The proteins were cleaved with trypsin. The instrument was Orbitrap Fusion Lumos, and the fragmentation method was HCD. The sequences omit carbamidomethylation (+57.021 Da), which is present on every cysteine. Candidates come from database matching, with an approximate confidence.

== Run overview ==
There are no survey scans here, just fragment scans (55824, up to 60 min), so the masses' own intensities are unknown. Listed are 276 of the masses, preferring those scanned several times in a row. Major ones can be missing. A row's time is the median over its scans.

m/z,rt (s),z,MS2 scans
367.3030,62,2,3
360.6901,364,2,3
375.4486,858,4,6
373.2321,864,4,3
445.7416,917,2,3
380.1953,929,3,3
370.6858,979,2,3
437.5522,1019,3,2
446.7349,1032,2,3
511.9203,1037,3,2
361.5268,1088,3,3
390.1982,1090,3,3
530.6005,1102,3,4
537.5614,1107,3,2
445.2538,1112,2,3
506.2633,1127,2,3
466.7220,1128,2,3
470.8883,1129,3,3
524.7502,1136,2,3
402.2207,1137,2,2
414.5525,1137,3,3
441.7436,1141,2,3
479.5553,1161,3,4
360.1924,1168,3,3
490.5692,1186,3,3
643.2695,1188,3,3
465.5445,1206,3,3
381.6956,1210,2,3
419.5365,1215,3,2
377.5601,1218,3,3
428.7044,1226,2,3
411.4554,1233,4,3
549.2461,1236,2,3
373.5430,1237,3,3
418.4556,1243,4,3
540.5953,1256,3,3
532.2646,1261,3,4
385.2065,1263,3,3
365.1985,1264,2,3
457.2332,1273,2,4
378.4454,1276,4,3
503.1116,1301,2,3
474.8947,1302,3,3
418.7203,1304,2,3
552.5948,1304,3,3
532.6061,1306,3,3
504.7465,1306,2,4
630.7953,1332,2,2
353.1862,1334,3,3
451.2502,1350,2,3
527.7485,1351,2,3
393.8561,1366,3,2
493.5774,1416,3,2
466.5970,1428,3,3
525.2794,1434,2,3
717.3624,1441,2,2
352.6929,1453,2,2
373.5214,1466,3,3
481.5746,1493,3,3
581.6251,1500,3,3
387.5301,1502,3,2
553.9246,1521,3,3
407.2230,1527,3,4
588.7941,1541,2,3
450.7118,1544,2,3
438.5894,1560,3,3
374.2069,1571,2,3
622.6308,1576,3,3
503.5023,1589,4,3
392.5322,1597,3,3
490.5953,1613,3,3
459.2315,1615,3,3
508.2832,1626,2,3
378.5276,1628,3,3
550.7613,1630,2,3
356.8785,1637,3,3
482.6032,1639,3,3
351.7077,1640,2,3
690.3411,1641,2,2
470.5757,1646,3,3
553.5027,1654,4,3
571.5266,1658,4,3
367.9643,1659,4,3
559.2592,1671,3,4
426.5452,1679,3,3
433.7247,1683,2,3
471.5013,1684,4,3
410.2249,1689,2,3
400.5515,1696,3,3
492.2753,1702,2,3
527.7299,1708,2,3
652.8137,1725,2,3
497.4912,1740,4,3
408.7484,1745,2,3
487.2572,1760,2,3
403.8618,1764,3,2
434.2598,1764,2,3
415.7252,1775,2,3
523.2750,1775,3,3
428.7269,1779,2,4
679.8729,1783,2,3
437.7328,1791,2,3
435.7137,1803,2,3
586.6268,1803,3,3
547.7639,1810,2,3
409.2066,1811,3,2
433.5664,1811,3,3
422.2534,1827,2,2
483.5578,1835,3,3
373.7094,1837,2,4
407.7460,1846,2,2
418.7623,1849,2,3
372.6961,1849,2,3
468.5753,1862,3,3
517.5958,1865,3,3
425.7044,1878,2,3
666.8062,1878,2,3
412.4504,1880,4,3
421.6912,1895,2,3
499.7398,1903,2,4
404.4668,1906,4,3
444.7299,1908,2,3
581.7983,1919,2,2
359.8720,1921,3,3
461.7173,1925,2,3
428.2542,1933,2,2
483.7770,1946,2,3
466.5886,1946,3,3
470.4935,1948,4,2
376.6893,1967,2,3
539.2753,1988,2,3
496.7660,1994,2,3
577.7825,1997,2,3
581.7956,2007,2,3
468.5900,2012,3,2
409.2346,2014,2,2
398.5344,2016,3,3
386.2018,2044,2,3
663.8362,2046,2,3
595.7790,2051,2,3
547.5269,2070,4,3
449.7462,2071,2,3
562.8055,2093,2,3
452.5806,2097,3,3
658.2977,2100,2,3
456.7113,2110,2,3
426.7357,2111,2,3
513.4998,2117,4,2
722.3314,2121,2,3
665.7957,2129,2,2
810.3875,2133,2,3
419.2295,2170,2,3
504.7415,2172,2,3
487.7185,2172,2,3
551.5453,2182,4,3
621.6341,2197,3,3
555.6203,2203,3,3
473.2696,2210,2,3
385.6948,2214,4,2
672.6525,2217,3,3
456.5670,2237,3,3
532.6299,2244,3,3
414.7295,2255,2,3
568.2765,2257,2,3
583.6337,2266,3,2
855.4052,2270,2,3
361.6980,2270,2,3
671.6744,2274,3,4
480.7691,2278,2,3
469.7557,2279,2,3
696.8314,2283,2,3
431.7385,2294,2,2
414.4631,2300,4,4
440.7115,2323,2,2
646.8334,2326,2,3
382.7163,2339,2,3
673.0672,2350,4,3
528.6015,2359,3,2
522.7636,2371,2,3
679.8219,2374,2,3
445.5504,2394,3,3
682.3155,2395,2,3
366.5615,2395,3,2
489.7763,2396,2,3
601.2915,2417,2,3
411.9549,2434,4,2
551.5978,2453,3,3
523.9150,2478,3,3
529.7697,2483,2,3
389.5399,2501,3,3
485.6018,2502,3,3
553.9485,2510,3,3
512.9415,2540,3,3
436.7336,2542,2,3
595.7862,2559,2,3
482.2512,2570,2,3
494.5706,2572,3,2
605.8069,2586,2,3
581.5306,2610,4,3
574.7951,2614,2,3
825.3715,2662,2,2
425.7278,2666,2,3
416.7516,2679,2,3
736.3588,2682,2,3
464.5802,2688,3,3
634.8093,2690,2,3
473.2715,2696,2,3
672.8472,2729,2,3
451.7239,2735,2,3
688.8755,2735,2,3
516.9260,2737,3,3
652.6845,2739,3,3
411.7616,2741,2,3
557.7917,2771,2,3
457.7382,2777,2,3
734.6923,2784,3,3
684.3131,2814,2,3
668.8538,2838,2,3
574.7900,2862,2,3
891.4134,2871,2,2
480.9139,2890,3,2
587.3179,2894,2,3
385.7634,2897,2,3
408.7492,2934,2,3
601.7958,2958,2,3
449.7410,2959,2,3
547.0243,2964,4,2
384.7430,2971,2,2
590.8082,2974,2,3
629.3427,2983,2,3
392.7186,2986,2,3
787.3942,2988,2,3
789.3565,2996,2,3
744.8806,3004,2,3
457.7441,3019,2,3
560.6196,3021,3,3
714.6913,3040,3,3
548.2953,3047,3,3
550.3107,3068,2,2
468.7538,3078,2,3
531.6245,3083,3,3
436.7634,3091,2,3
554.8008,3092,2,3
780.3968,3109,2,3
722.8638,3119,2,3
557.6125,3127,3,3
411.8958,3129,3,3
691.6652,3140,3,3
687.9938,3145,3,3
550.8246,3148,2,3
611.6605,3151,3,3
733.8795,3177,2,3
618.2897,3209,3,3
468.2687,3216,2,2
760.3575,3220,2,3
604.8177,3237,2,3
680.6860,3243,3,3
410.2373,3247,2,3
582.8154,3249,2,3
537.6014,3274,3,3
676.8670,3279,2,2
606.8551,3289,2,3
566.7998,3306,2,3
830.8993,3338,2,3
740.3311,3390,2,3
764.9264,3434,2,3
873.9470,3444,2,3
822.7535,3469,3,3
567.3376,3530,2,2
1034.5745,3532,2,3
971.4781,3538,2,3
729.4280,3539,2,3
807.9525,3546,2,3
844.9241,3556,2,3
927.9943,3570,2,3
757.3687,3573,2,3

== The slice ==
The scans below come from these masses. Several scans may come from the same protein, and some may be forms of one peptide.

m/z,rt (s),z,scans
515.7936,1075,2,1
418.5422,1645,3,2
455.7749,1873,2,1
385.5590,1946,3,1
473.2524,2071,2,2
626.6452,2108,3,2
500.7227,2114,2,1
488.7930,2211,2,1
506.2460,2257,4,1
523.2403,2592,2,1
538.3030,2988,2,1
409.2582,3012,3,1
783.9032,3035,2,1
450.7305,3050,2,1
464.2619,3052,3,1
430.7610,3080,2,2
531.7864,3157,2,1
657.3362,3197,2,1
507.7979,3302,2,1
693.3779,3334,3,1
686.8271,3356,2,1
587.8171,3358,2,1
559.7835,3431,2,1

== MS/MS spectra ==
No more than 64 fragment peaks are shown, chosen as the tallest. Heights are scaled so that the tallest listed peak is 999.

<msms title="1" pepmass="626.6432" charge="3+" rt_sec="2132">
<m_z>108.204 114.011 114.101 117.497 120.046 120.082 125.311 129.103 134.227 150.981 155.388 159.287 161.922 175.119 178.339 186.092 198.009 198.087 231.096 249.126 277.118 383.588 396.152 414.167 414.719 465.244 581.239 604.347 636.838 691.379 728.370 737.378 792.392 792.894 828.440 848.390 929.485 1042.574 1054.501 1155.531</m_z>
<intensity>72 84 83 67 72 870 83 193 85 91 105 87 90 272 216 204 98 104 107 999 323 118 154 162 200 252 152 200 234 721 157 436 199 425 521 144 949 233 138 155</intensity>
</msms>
Putative peptide: FEQSNTEITHSGTATVR 99%
Annotation:
ion	m/z
y1	175.119
y6	604.347
y7	691.379
y8	828.440
y8²⁺	414.719
y9	929.485
y9²⁺	465.244
y10	1042.574
y12²⁺	636.838
y14²⁺	737.378
b2	277.118
y14-H2O²⁺	728.370
y15-H2O²⁺	792.392
y15-NH3²⁺	792.894
a2	249.126
imm F	120.082

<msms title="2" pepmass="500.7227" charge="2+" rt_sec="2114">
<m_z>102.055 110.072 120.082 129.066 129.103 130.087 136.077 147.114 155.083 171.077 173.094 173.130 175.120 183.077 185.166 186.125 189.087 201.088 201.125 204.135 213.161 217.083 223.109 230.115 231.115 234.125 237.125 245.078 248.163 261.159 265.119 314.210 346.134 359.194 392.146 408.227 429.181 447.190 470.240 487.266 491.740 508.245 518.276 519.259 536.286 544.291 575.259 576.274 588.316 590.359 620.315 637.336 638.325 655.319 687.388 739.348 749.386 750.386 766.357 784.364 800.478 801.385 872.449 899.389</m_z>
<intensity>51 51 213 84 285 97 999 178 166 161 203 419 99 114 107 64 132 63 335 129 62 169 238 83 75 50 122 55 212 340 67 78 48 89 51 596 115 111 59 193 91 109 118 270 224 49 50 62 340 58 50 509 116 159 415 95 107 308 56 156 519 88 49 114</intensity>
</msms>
Putative peptide: TDEFMETK 99%
Annotation:
ion	m/z
y1	147.114
y2	248.163
y4	508.245
y5	655.319
y6	784.364
y7	899.389
b2	217.083
y1-H2O	129.103
y1-NH3	130.087
y3-H2O	359.194
y6-H2O	766.357
a2	189.087
imm E	102.055
imm F	120.082
Likely also present: TVIVTPSQR, charge 2, m/z 500.80; its peaks: y1 175.120, b2 201.125, b3 314.210, y4 487.266, y5 588.316, y6 687.388

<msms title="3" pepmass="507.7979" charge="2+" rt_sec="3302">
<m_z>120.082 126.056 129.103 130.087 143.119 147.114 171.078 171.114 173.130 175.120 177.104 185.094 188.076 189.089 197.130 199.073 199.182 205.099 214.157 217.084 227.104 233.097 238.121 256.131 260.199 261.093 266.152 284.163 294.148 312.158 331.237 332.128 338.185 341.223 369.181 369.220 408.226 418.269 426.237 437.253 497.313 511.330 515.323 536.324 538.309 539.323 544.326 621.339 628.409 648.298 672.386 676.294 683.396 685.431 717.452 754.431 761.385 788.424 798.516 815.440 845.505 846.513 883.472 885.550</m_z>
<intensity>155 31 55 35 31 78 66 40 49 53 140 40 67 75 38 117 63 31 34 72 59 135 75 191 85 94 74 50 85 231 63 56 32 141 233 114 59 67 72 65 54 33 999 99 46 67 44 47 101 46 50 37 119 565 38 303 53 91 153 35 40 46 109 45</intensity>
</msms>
Putative peptide: ESLGLPSAIK 99%
Annotation:
ion	m/z
y1	147.114
y2	260.199
y3	331.237
y4	418.269
y5	515.323
y6	628.409
y7	685.431
y8	798.516
y9	885.550
b2	217.084
y1-H2O	129.103
y1-NH3	130.087
y5-H2O	497.313
b2-H2O	199.073
b3-H2O	312.158
b4-H2O	369.181
a2	189.089
int(LG-CO)	143.119
int(LG)	171.114
int(PS)	185.094
int(PSA-H2O)	238.121
int(PSA)	256.131
Likely also present: MEAFVVYR, charge 2, m/z 507.76; its peaks: y1 175.120, b2 261.093, b3 332.128, y2 338.185, y3 437.253, y4 536.324, y5 683.396, y6 754.431, y7 883.472

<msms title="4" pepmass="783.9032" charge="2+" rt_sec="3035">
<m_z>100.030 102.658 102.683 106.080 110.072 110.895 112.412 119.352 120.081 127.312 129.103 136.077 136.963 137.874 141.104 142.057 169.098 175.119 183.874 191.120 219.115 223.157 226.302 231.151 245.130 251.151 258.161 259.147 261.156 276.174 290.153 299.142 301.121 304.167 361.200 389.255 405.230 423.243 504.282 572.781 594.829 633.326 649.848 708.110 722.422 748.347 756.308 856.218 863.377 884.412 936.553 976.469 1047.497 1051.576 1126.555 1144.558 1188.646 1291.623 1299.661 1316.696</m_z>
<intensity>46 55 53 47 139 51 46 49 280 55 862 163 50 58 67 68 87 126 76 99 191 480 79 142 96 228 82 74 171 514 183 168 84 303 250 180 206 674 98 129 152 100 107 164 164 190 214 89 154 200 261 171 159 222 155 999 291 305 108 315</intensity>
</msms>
Putative peptide: FKFPALDDEDKNK 99%
Annotation:
ion	m/z
y2	261.156
y3	389.255
y4	504.282
y5	633.326
y6	748.347
y7	863.377
y8	976.469
y9	1047.497
y10	1144.558
y10²⁺	572.781
y11	1291.623
b2	276.174
b3	423.243
y1-H2O	129.103
y10-H2O	1126.555
b2-H2O	258.161
b2-NH3	259.147
b3-H2O	405.230
int(PA-CO)	141.104
int(PA)	169.098
int(FP)	245.130
imm F	120.081

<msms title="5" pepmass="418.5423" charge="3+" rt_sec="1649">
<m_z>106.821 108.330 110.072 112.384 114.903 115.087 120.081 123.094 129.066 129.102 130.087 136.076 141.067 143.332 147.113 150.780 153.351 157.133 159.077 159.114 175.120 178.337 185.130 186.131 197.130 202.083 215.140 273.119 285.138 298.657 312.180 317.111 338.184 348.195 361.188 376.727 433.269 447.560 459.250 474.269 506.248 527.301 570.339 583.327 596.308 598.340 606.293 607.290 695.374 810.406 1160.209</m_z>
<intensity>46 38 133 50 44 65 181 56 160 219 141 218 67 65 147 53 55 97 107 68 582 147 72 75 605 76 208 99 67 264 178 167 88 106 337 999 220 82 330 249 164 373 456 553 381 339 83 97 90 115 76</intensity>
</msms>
Putative peptide: EISNDVHFHR 99%
Annotation:
ion	m/z
y1	175.120
y2	312.180
y3	459.250
y4	596.308
y4²⁺	298.657
y5	695.374
y5²⁺	348.195
y6	810.406
y8²⁺	506.248
a2	215.140
int(SND)	317.111
imm H	110.072
imm F	120.081

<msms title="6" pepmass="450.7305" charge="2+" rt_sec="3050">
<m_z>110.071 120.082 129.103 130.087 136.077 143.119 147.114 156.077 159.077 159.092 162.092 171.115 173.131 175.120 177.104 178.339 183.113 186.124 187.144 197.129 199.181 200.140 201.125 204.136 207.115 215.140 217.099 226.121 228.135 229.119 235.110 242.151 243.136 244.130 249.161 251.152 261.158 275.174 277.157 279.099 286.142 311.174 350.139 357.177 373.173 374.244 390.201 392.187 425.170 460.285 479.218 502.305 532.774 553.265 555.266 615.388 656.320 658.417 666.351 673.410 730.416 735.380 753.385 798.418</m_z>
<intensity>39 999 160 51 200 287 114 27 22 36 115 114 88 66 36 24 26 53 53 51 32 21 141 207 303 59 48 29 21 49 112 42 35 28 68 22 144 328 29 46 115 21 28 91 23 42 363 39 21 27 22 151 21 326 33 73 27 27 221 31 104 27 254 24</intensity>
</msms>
Putative peptide: FSLYN[Deamidated]AGK 99%
Annotation:
ion	m/z
y1	147.114
y2	204.136
y3	275.174
y4	390.201
y5	553.265
y6	666.351
y7	753.385
b2	235.110
y1-H2O	129.103
y1-NH3	130.087
y2-H2O	186.124
y4-NH3	373.173
y7-H2O	735.380
b2-H2O	217.099
a2	207.115
int(SL-CO)	173.131
int(SL-H2O)	183.113
int(SL)	201.125
int(LY-CO)	249.161
int(LY)	277.157
int(YN[Deamidated])	279.099
int(YN[Deamidated]A)	350.139
int(LYN[Deamidated])	392.187
int(SLYN[Deamidated])	479.218
imm F	120.082
imm Y	136.077

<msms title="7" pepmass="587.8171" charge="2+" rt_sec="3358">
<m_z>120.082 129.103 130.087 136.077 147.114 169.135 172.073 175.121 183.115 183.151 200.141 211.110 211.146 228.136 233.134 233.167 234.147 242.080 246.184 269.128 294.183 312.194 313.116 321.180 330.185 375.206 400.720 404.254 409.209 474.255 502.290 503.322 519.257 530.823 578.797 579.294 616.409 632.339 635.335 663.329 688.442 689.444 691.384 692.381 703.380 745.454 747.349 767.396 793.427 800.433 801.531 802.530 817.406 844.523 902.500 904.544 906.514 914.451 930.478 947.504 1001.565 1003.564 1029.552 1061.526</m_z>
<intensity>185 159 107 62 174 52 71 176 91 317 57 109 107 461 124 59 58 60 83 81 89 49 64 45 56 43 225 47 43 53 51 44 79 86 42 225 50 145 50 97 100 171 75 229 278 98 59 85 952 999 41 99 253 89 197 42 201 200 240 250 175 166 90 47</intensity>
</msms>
Putative peptide: LNFPALNTQ[Deamidated]R 75%; or LNFPALN[Deamidated]TQR 25%
Annotation (first sequence):
ion	m/z
y1	175.121
y4	519.257
y5	632.339
y6	703.380
y7	800.433
y7²⁺	400.720
y8	947.504
y8²⁺	474.255
b2	228.136
b3	375.206
y8-NH3	930.478
b2-NH3	211.110
a2	200.141
imm F	120.082

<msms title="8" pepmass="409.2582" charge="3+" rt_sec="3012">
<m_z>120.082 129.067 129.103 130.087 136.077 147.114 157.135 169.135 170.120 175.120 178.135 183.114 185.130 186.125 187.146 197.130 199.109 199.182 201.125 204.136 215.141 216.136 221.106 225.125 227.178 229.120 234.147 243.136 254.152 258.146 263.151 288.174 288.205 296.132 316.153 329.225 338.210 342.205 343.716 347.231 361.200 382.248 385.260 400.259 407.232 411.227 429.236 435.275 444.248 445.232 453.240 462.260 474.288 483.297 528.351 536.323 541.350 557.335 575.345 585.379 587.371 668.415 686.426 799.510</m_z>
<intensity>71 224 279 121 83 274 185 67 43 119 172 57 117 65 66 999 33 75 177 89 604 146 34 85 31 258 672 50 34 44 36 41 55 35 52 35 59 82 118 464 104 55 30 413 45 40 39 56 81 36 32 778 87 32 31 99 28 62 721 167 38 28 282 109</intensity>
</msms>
Putative peptide: EIALLTGKPVGK 99%
Annotation:
ion	m/z
y1	147.114
y2	204.136
y4	400.259
y5	528.351
y6	585.379
y7	686.426
y7²⁺	343.716
y8	799.510
b2	243.136
y1-H2O	129.103
y1-NH3	130.087
y2-H2O	186.125
y4-H2O	382.248
y7-H2O	668.415
b2-H2O	225.125
a2	215.141
int(PVG)	254.152

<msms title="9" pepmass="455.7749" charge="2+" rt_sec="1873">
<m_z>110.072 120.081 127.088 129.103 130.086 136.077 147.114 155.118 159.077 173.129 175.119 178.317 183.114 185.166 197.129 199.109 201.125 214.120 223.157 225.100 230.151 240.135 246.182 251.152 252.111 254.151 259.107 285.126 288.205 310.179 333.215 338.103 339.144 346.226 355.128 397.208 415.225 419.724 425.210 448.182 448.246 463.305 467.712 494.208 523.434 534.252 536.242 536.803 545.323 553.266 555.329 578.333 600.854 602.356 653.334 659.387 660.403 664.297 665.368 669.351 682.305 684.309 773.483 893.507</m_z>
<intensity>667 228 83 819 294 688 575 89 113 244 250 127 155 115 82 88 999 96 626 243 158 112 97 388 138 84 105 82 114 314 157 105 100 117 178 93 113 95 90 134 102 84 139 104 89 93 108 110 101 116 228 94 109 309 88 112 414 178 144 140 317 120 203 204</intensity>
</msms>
Putative peptide: HILVDSVK 99%
Annotation:
ion	m/z
y1	147.114
y2	246.182
y3	333.215
y4	448.246
y6	660.403
y7	773.483
b2	251.152
b4	463.305
b5	578.333
b6	665.368
y1-H2O	129.103
y1-NH3	130.086
b3-H2O	346.226
a2	223.157
int(LVDS)	415.225
imm H	110.072

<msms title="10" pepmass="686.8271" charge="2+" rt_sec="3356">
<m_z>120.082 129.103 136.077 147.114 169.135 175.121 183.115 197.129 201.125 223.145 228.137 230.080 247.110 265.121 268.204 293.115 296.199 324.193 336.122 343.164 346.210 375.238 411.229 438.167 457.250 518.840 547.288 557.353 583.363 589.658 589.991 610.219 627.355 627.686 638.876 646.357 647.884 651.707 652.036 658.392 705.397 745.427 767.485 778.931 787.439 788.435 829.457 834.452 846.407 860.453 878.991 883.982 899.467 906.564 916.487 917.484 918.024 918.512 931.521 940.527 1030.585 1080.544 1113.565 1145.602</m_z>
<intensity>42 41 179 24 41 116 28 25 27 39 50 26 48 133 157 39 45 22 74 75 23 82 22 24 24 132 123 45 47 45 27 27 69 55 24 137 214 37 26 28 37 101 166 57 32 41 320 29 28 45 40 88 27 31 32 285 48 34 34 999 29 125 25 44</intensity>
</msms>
Putative peptide: EYYGDVVGDLSR 99%
Annotation:
ion	m/z
y1	175.121
y3	375.238
y5	547.288
y6	646.357
y7	745.427
y8	860.453
y9	917.484
y10	1080.544
b2	293.115
y9-H2O	899.467
b3-H2O	438.167
b5-H2O	610.219
a2	265.121
int(YGD)	336.122
imm Y	136.077

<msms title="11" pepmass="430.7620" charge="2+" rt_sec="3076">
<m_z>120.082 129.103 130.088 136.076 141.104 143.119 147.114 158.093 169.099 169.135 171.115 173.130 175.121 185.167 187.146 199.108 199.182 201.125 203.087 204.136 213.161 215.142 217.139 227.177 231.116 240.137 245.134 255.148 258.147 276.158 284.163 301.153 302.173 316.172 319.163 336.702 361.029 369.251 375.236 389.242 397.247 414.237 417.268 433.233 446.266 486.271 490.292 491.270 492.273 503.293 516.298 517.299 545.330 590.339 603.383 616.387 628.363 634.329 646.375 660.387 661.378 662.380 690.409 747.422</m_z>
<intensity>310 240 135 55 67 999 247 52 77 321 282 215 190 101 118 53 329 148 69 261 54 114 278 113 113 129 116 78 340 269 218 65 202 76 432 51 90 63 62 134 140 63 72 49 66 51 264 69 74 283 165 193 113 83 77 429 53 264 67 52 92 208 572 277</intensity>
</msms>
Putative peptide: GLSLTIEK 99%
Annotation:
ion	m/z
y1	147.114
y2	276.158
y3	389.242
y4	490.292
y6	690.409
b2	171.115
b3	258.147
y1-H2O	129.103
y1-NH3	130.088
y6-H2O²⁺	336.702
b3-H2O	240.137
a2	143.119
int(SLT-H2O)	284.163
int(SLT)	302.173

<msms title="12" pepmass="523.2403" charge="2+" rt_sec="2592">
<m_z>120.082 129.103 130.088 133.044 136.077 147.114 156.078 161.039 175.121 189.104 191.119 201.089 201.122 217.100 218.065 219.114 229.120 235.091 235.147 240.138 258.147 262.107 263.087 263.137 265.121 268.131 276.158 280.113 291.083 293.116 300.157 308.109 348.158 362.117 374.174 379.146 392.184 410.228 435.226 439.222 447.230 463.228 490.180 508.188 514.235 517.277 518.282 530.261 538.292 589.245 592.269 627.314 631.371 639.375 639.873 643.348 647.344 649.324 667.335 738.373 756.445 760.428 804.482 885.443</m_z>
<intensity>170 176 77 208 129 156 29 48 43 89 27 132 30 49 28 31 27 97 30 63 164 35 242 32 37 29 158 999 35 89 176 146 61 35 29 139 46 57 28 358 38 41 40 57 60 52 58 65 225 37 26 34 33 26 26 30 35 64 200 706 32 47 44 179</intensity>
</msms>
Putative peptide: CFAEVYEK 99%
Annotation:
ion	m/z
y1	147.114
y2	276.158
y3	439.222
y4	538.292
y5	667.335
y6	738.373
y7	885.443
b2	308.109
b3	379.146
b4	508.188
y1-H2O	129.103
y1-NH3	130.088
y2-H2O	258.147
y5-H2O	649.324
b4-H2O	490.180
b5-H2O	589.245
a1	133.044
a2	280.113
prec-H2O²⁺	514.235
int(FA-CO)	191.119
int(AE)	201.089
int(FA)	219.114
int(EV)	229.120
int(YE-CO)	265.121
int(YE)	293.116
int(AEV)	300.157
int(FAE)	348.158
int(EVY-H2O)	374.174
int(EVY)	392.184
int(FAEV)	447.230
imm F	120.082
imm Y	136.077

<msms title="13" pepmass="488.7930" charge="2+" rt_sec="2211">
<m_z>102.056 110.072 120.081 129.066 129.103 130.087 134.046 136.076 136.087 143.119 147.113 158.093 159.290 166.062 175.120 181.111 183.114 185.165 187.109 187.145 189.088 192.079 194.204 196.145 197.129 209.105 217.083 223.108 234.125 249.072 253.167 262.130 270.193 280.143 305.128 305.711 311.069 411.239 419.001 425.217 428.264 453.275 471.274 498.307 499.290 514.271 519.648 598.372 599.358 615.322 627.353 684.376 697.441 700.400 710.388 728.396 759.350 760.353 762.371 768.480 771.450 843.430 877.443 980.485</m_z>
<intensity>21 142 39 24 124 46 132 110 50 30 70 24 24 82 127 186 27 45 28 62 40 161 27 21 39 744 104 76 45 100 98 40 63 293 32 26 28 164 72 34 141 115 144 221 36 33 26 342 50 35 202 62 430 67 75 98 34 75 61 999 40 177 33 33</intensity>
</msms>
Putative peptide: AHAVGIPGVR 99%
Annotation:
ion	m/z
y1	175.120
y4	428.264
y6	598.372
y7	697.441
y8	768.480
y9²⁺	453.275
b2	209.105
b3	280.143
y1-NH3	158.093
y4-NH3	411.239
b3-H2O	262.130
a2	181.111
imm H	110.072

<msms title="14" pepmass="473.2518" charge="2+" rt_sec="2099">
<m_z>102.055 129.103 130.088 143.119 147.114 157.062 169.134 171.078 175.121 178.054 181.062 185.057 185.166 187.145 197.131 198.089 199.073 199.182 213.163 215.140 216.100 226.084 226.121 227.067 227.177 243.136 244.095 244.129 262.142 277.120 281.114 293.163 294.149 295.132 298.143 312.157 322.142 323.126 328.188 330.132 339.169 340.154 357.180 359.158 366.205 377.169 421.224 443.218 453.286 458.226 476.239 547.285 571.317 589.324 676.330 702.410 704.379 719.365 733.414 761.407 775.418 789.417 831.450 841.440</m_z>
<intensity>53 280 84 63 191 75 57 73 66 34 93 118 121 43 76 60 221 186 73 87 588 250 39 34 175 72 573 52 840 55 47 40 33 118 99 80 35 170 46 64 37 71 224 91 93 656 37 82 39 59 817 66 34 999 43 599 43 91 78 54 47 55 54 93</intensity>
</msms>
Putative peptide: NEIIVDDK 99%
Annotation:
ion	m/z
y1	147.114
y2	262.142
y3	377.169
y4	476.239
y5	589.324
y6	702.410
y7	831.450
b2	244.095
b3	357.180
y1-H2O	129.103
y1-NH3	130.088
y2-H2O	244.129
y3-H2O	359.158
y4-H2O	458.226
y5-H2O	571.317
b2-H2O	226.084
b2-NH3	227.067
b3-H2O	339.169
b3-NH3	340.154
a2	216.100
int(IV-CO)	185.166
int(II-CO)	199.182
int(IV)	213.163
int(EI-CO)	215.140
int(II)	227.177
int(EI)	243.136
int(IVD)	328.188
int(VDD)	330.132
int(IVDD)	443.218
imm E	102.055

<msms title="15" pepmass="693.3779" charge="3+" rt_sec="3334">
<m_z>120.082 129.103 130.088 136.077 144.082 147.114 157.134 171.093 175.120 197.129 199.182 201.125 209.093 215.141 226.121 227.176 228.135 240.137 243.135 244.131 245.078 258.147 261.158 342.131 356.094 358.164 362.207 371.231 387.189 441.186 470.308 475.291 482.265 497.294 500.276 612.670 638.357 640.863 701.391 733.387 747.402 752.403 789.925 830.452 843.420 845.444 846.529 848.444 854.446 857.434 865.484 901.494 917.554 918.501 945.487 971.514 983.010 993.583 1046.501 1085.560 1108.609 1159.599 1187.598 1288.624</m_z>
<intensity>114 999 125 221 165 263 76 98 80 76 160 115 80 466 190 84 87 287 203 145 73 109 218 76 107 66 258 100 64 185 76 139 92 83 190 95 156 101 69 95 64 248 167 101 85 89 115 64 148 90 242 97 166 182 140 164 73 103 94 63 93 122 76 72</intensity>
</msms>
Putative peptide: IEKEIEDLDKLNYLTNK 99%
Annotation:
ion	m/z
y1	147.114
y2	261.158
y3	362.207
y4	475.291
y5	638.357
y6	752.403
y7	865.484
y8	993.583
y8²⁺	497.294
y9	1108.609
y12²⁺	733.387
y13²⁺	789.925
y14²⁺	854.446
y15²⁺	918.501
y15³⁺	612.670
b2	243.135
b3	371.231
b4	500.276
b7	857.434
y1-H2O	129.103
y1-NH3	130.088
y2-NH3	244.131
y14-H2O²⁺	845.444
b4-H2O	482.265
a2	215.141
int(LN)	228.135
int(EK-H2O)	240.137
int(ED)	245.078
int(EK)	258.147
int(IED)	358.164
int(EKE)	387.189
imm Y	136.077

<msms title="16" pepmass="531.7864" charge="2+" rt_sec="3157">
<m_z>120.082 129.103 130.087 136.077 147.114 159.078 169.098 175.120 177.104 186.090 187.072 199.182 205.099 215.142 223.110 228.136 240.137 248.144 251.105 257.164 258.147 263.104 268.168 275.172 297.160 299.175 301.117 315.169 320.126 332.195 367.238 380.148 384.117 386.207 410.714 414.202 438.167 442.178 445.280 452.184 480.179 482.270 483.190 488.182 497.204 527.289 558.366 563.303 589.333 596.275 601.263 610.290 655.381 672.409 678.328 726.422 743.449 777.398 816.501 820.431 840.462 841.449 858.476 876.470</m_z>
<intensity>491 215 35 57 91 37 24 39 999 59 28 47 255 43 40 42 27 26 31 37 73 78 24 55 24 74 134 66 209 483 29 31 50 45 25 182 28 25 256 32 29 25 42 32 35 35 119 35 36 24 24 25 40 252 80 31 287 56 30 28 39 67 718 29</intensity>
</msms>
Putative peptide: GFDANLIGQK 99%
Annotation:
ion	m/z
y1	147.114
y2	275.172
y3	332.195
y4	445.280
y5	558.366
y6	672.409
y7	743.449
y8	858.476
b2	205.099
b3	320.126
y1-H2O	129.103
y1-NH3	130.087
y2-H2O	257.164
y2-NH3	258.147
y3-NH3	315.169
y6-NH3	655.381
y7-NH3	726.422
y8-H2O	840.462
y8-NH3	841.449
b5-NH3	488.182
b6-NH3	601.263
a2	177.104
int(DA-CO)	159.078
int(AN)	186.090
int(DA)	187.072
int(NL)	228.136
int(FD)	263.104
int(ANL)	299.175
int(DAN)	301.117
int(DANL)	414.202
imm F	120.082

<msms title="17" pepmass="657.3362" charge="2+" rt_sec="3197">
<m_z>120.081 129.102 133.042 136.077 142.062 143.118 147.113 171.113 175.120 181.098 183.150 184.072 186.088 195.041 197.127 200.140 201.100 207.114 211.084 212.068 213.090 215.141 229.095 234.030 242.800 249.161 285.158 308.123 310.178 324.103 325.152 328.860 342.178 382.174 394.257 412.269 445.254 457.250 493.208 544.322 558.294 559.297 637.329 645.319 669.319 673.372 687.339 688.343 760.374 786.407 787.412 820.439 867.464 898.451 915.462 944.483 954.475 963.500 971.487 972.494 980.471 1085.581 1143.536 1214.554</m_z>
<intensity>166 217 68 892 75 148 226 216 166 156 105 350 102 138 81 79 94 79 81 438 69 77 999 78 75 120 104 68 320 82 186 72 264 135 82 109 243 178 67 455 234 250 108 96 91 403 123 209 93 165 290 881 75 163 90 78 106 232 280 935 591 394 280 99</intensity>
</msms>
Putative peptide: NNLGQVETFYK with an M+1 precursor 99%
Annotation:
ion	m/z
y1	147.113
y2	310.178
y3	457.250
y4	558.294
y5	687.339
y6	786.407
y8	971.487
b2	229.095
b3	342.178
y1-H2O	129.102
b2-H2O	211.084
b2-NH3	212.068
b3-NH3	325.152
b4-NH3	382.174
a2	201.100
int(NLG)	285.158
imm F	120.081
imm Y	136.077
y4 iso1	559.297
y5 iso1	688.343
y6 iso1	787.412
y8 iso1	972.494

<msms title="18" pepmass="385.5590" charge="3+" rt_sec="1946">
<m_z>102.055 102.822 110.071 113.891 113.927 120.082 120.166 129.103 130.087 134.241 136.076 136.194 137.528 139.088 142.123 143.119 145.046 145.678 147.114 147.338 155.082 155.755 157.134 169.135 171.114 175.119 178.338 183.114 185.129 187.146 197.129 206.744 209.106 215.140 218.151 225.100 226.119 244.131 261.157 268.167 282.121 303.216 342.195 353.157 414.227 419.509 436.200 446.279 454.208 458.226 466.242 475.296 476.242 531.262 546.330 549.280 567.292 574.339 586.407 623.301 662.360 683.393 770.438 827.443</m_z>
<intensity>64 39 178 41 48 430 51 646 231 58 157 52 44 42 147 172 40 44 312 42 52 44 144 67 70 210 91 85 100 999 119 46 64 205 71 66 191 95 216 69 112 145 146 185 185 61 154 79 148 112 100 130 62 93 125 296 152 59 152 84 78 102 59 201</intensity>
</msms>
Putative peptide: ITLGSHATINK 99%
Annotation:
ion	m/z
y1	147.114
y2	261.157
y4	475.296
y5	546.330
y6	683.393
y6²⁺	342.195
y8	827.443
y8²⁺	414.227
b2	215.140
y1-H2O	129.103
y1-NH3	130.087
y2-NH3	244.131
b2-H2O	197.129
b7-H2O	662.360
a2	187.146
int(GSH)	282.121
int(GSHA)	353.157
imm H	110.071

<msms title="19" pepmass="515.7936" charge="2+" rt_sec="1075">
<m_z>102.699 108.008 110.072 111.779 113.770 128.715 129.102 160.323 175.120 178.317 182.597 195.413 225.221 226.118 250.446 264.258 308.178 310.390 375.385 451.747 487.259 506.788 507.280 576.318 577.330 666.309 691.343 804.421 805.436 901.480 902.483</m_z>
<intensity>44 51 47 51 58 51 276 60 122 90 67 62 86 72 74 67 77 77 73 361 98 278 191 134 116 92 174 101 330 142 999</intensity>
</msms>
Putative peptide: KPLDNSSIR with an M+1 precursor 90%
Annotation:
ion	m/z
y1	175.120
y5	576.318
y6	691.343
y7	804.421
y8	901.480
y8 iso1	902.483

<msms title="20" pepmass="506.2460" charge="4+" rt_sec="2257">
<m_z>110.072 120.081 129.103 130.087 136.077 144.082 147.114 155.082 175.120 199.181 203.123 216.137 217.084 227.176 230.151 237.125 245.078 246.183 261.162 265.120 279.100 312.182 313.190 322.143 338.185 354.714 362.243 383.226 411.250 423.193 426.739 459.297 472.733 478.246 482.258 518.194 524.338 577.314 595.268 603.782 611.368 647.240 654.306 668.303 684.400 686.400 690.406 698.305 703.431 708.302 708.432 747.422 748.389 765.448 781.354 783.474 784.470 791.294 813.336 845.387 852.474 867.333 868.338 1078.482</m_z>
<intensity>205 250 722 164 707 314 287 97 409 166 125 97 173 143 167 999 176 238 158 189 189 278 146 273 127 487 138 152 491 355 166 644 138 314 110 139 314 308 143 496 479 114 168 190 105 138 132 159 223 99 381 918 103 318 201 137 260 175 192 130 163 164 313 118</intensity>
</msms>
Putative peptide: KTDESFHVFDENNPSKK 90%
Annotation:
ion	m/z
y1	147.114
y3	362.243
y4	459.297
b2	230.151
b7	845.387
b7²⁺	423.193
b8²⁺	472.733
b10²⁺	603.782
b11²⁺	668.303
y1-H2O	129.103
y1-NH3	130.087
b10-NH3²⁺	595.268
imm H	110.072
imm F	120.081

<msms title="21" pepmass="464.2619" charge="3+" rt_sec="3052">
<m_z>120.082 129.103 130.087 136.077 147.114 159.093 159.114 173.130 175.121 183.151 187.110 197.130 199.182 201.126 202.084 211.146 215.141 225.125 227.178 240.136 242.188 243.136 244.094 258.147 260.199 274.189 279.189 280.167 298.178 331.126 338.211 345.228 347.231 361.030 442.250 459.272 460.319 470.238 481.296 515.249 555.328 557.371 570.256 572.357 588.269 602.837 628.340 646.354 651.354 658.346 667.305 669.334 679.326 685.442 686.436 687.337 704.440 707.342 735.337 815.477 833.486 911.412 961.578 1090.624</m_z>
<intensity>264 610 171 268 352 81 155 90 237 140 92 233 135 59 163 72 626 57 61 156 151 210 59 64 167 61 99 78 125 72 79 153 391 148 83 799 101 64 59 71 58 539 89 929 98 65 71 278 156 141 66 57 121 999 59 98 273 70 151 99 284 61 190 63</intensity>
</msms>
Putative peptide: VSNEKEFPISLK 99%
Annotation:
ion	m/z
y1	147.114
y2	260.199
y3	347.231
y4	460.319
y5	557.371
y5²⁺	279.189
y6	704.440
y7	833.486
y8	961.578
y8²⁺	481.296
y9	1090.624
y10²⁺	602.837
y11²⁺	646.354
b2	187.110
b6	687.337
y1-H2O	129.103
y1-NH3	130.087
y2-H2O	242.188
y6-H2O	686.436
y7-H2O	815.477
a2	159.114
int(PIS-H2O)	280.167
int(PIS)	298.178
int(SNE)	331.126
imm F	120.082
Likely also present: EIIINAVR, charge 2, m/z 464.29; its peaks: y1 175.121, b2 243.136, y2 274.189, y3 345.228, y4 459.272, y5 572.357, y6 685.442

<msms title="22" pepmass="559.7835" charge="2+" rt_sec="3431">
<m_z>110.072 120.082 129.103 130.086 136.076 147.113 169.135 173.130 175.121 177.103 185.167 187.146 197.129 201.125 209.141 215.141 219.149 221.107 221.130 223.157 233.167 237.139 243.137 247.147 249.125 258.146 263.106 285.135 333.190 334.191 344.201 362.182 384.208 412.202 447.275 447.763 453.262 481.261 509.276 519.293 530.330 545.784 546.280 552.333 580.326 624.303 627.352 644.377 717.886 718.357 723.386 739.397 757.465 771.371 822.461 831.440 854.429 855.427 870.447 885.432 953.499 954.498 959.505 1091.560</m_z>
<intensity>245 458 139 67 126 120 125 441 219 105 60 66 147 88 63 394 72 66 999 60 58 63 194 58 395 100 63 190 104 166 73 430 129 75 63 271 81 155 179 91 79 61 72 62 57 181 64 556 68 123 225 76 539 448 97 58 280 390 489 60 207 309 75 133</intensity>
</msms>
Putative peptide: TFVFDFSQK 99%
Annotation:
ion	m/z
y1	147.113
y4	509.276
y5	624.303
y6	771.371
y7	870.447
b2	249.125
y1-H2O	129.103
y1-NH3	130.086
y2-NH3	258.146
a2	221.130
imm F	120.082

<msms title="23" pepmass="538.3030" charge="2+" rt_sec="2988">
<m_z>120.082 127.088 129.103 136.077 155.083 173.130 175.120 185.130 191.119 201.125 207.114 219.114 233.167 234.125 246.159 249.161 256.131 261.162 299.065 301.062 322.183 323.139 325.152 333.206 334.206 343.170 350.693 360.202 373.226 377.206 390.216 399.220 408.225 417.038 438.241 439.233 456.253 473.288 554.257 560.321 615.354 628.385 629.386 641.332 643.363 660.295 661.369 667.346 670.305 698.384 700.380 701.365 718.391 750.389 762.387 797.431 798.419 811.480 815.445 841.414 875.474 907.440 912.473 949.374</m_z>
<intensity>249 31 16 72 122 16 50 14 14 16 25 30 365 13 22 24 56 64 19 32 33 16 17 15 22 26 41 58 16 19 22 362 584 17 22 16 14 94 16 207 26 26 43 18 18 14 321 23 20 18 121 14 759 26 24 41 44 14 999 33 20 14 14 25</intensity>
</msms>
Putative peptide: FLPGTSLNAR 99%
Annotation:
ion	m/z
y1	175.120
y2	246.159
y3	360.202
y4	473.288
y5	560.321
y6	661.369
y7	718.391
y8	815.445
y8²⁺	408.225
b2	261.162
y6-H2O	643.363
y6-H2O²⁺	322.183
y7-H2O	700.380
y7-NH3	701.365
y7-H2O²⁺	350.693
y8-H2O	797.431
y8-NH3	798.419
y8-H2O²⁺	399.220
a2	233.167
int(PG-CO)	127.088
int(PG)	155.083
int(SL-CO)	173.130
int(SL)	201.125
int(PGT)	256.131
imm F	120.082

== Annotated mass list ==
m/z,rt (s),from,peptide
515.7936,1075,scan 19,KPLDNSSIR with an M+1 precursor
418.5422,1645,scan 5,EISNDVHFHR
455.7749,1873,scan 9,HILVDSVK
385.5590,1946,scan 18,ITLGSHATINK
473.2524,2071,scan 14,NEIIVDDK
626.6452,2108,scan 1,FEQSNTEITHSGTATVR
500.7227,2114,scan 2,TDEFMETK
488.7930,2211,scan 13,AHAVGIPGVR
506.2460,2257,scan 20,KTDESFHVFDENNPSKK
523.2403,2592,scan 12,CFAEVYEK
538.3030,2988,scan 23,FLPGTSLNAR
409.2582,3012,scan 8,EIALLTGKPVGK
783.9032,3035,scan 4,FKFPALDDEDKNK
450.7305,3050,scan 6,FSLYN[Deamidated]AGK
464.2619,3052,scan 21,VSNEKEFPISLK
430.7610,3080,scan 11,GLSLTIEK
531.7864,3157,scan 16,GFDANLIGQK
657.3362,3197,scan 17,NNLGQVETFYK with an M+1 precursor
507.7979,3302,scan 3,ESLGLPSAIK
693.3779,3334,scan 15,IEKEIEDLDKLNYLTNK
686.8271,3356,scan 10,EYYGDVVGDLSR
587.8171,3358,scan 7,LNFPALNTQ[Deamidated]R (site uncertain)
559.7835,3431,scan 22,TFVFDFSQK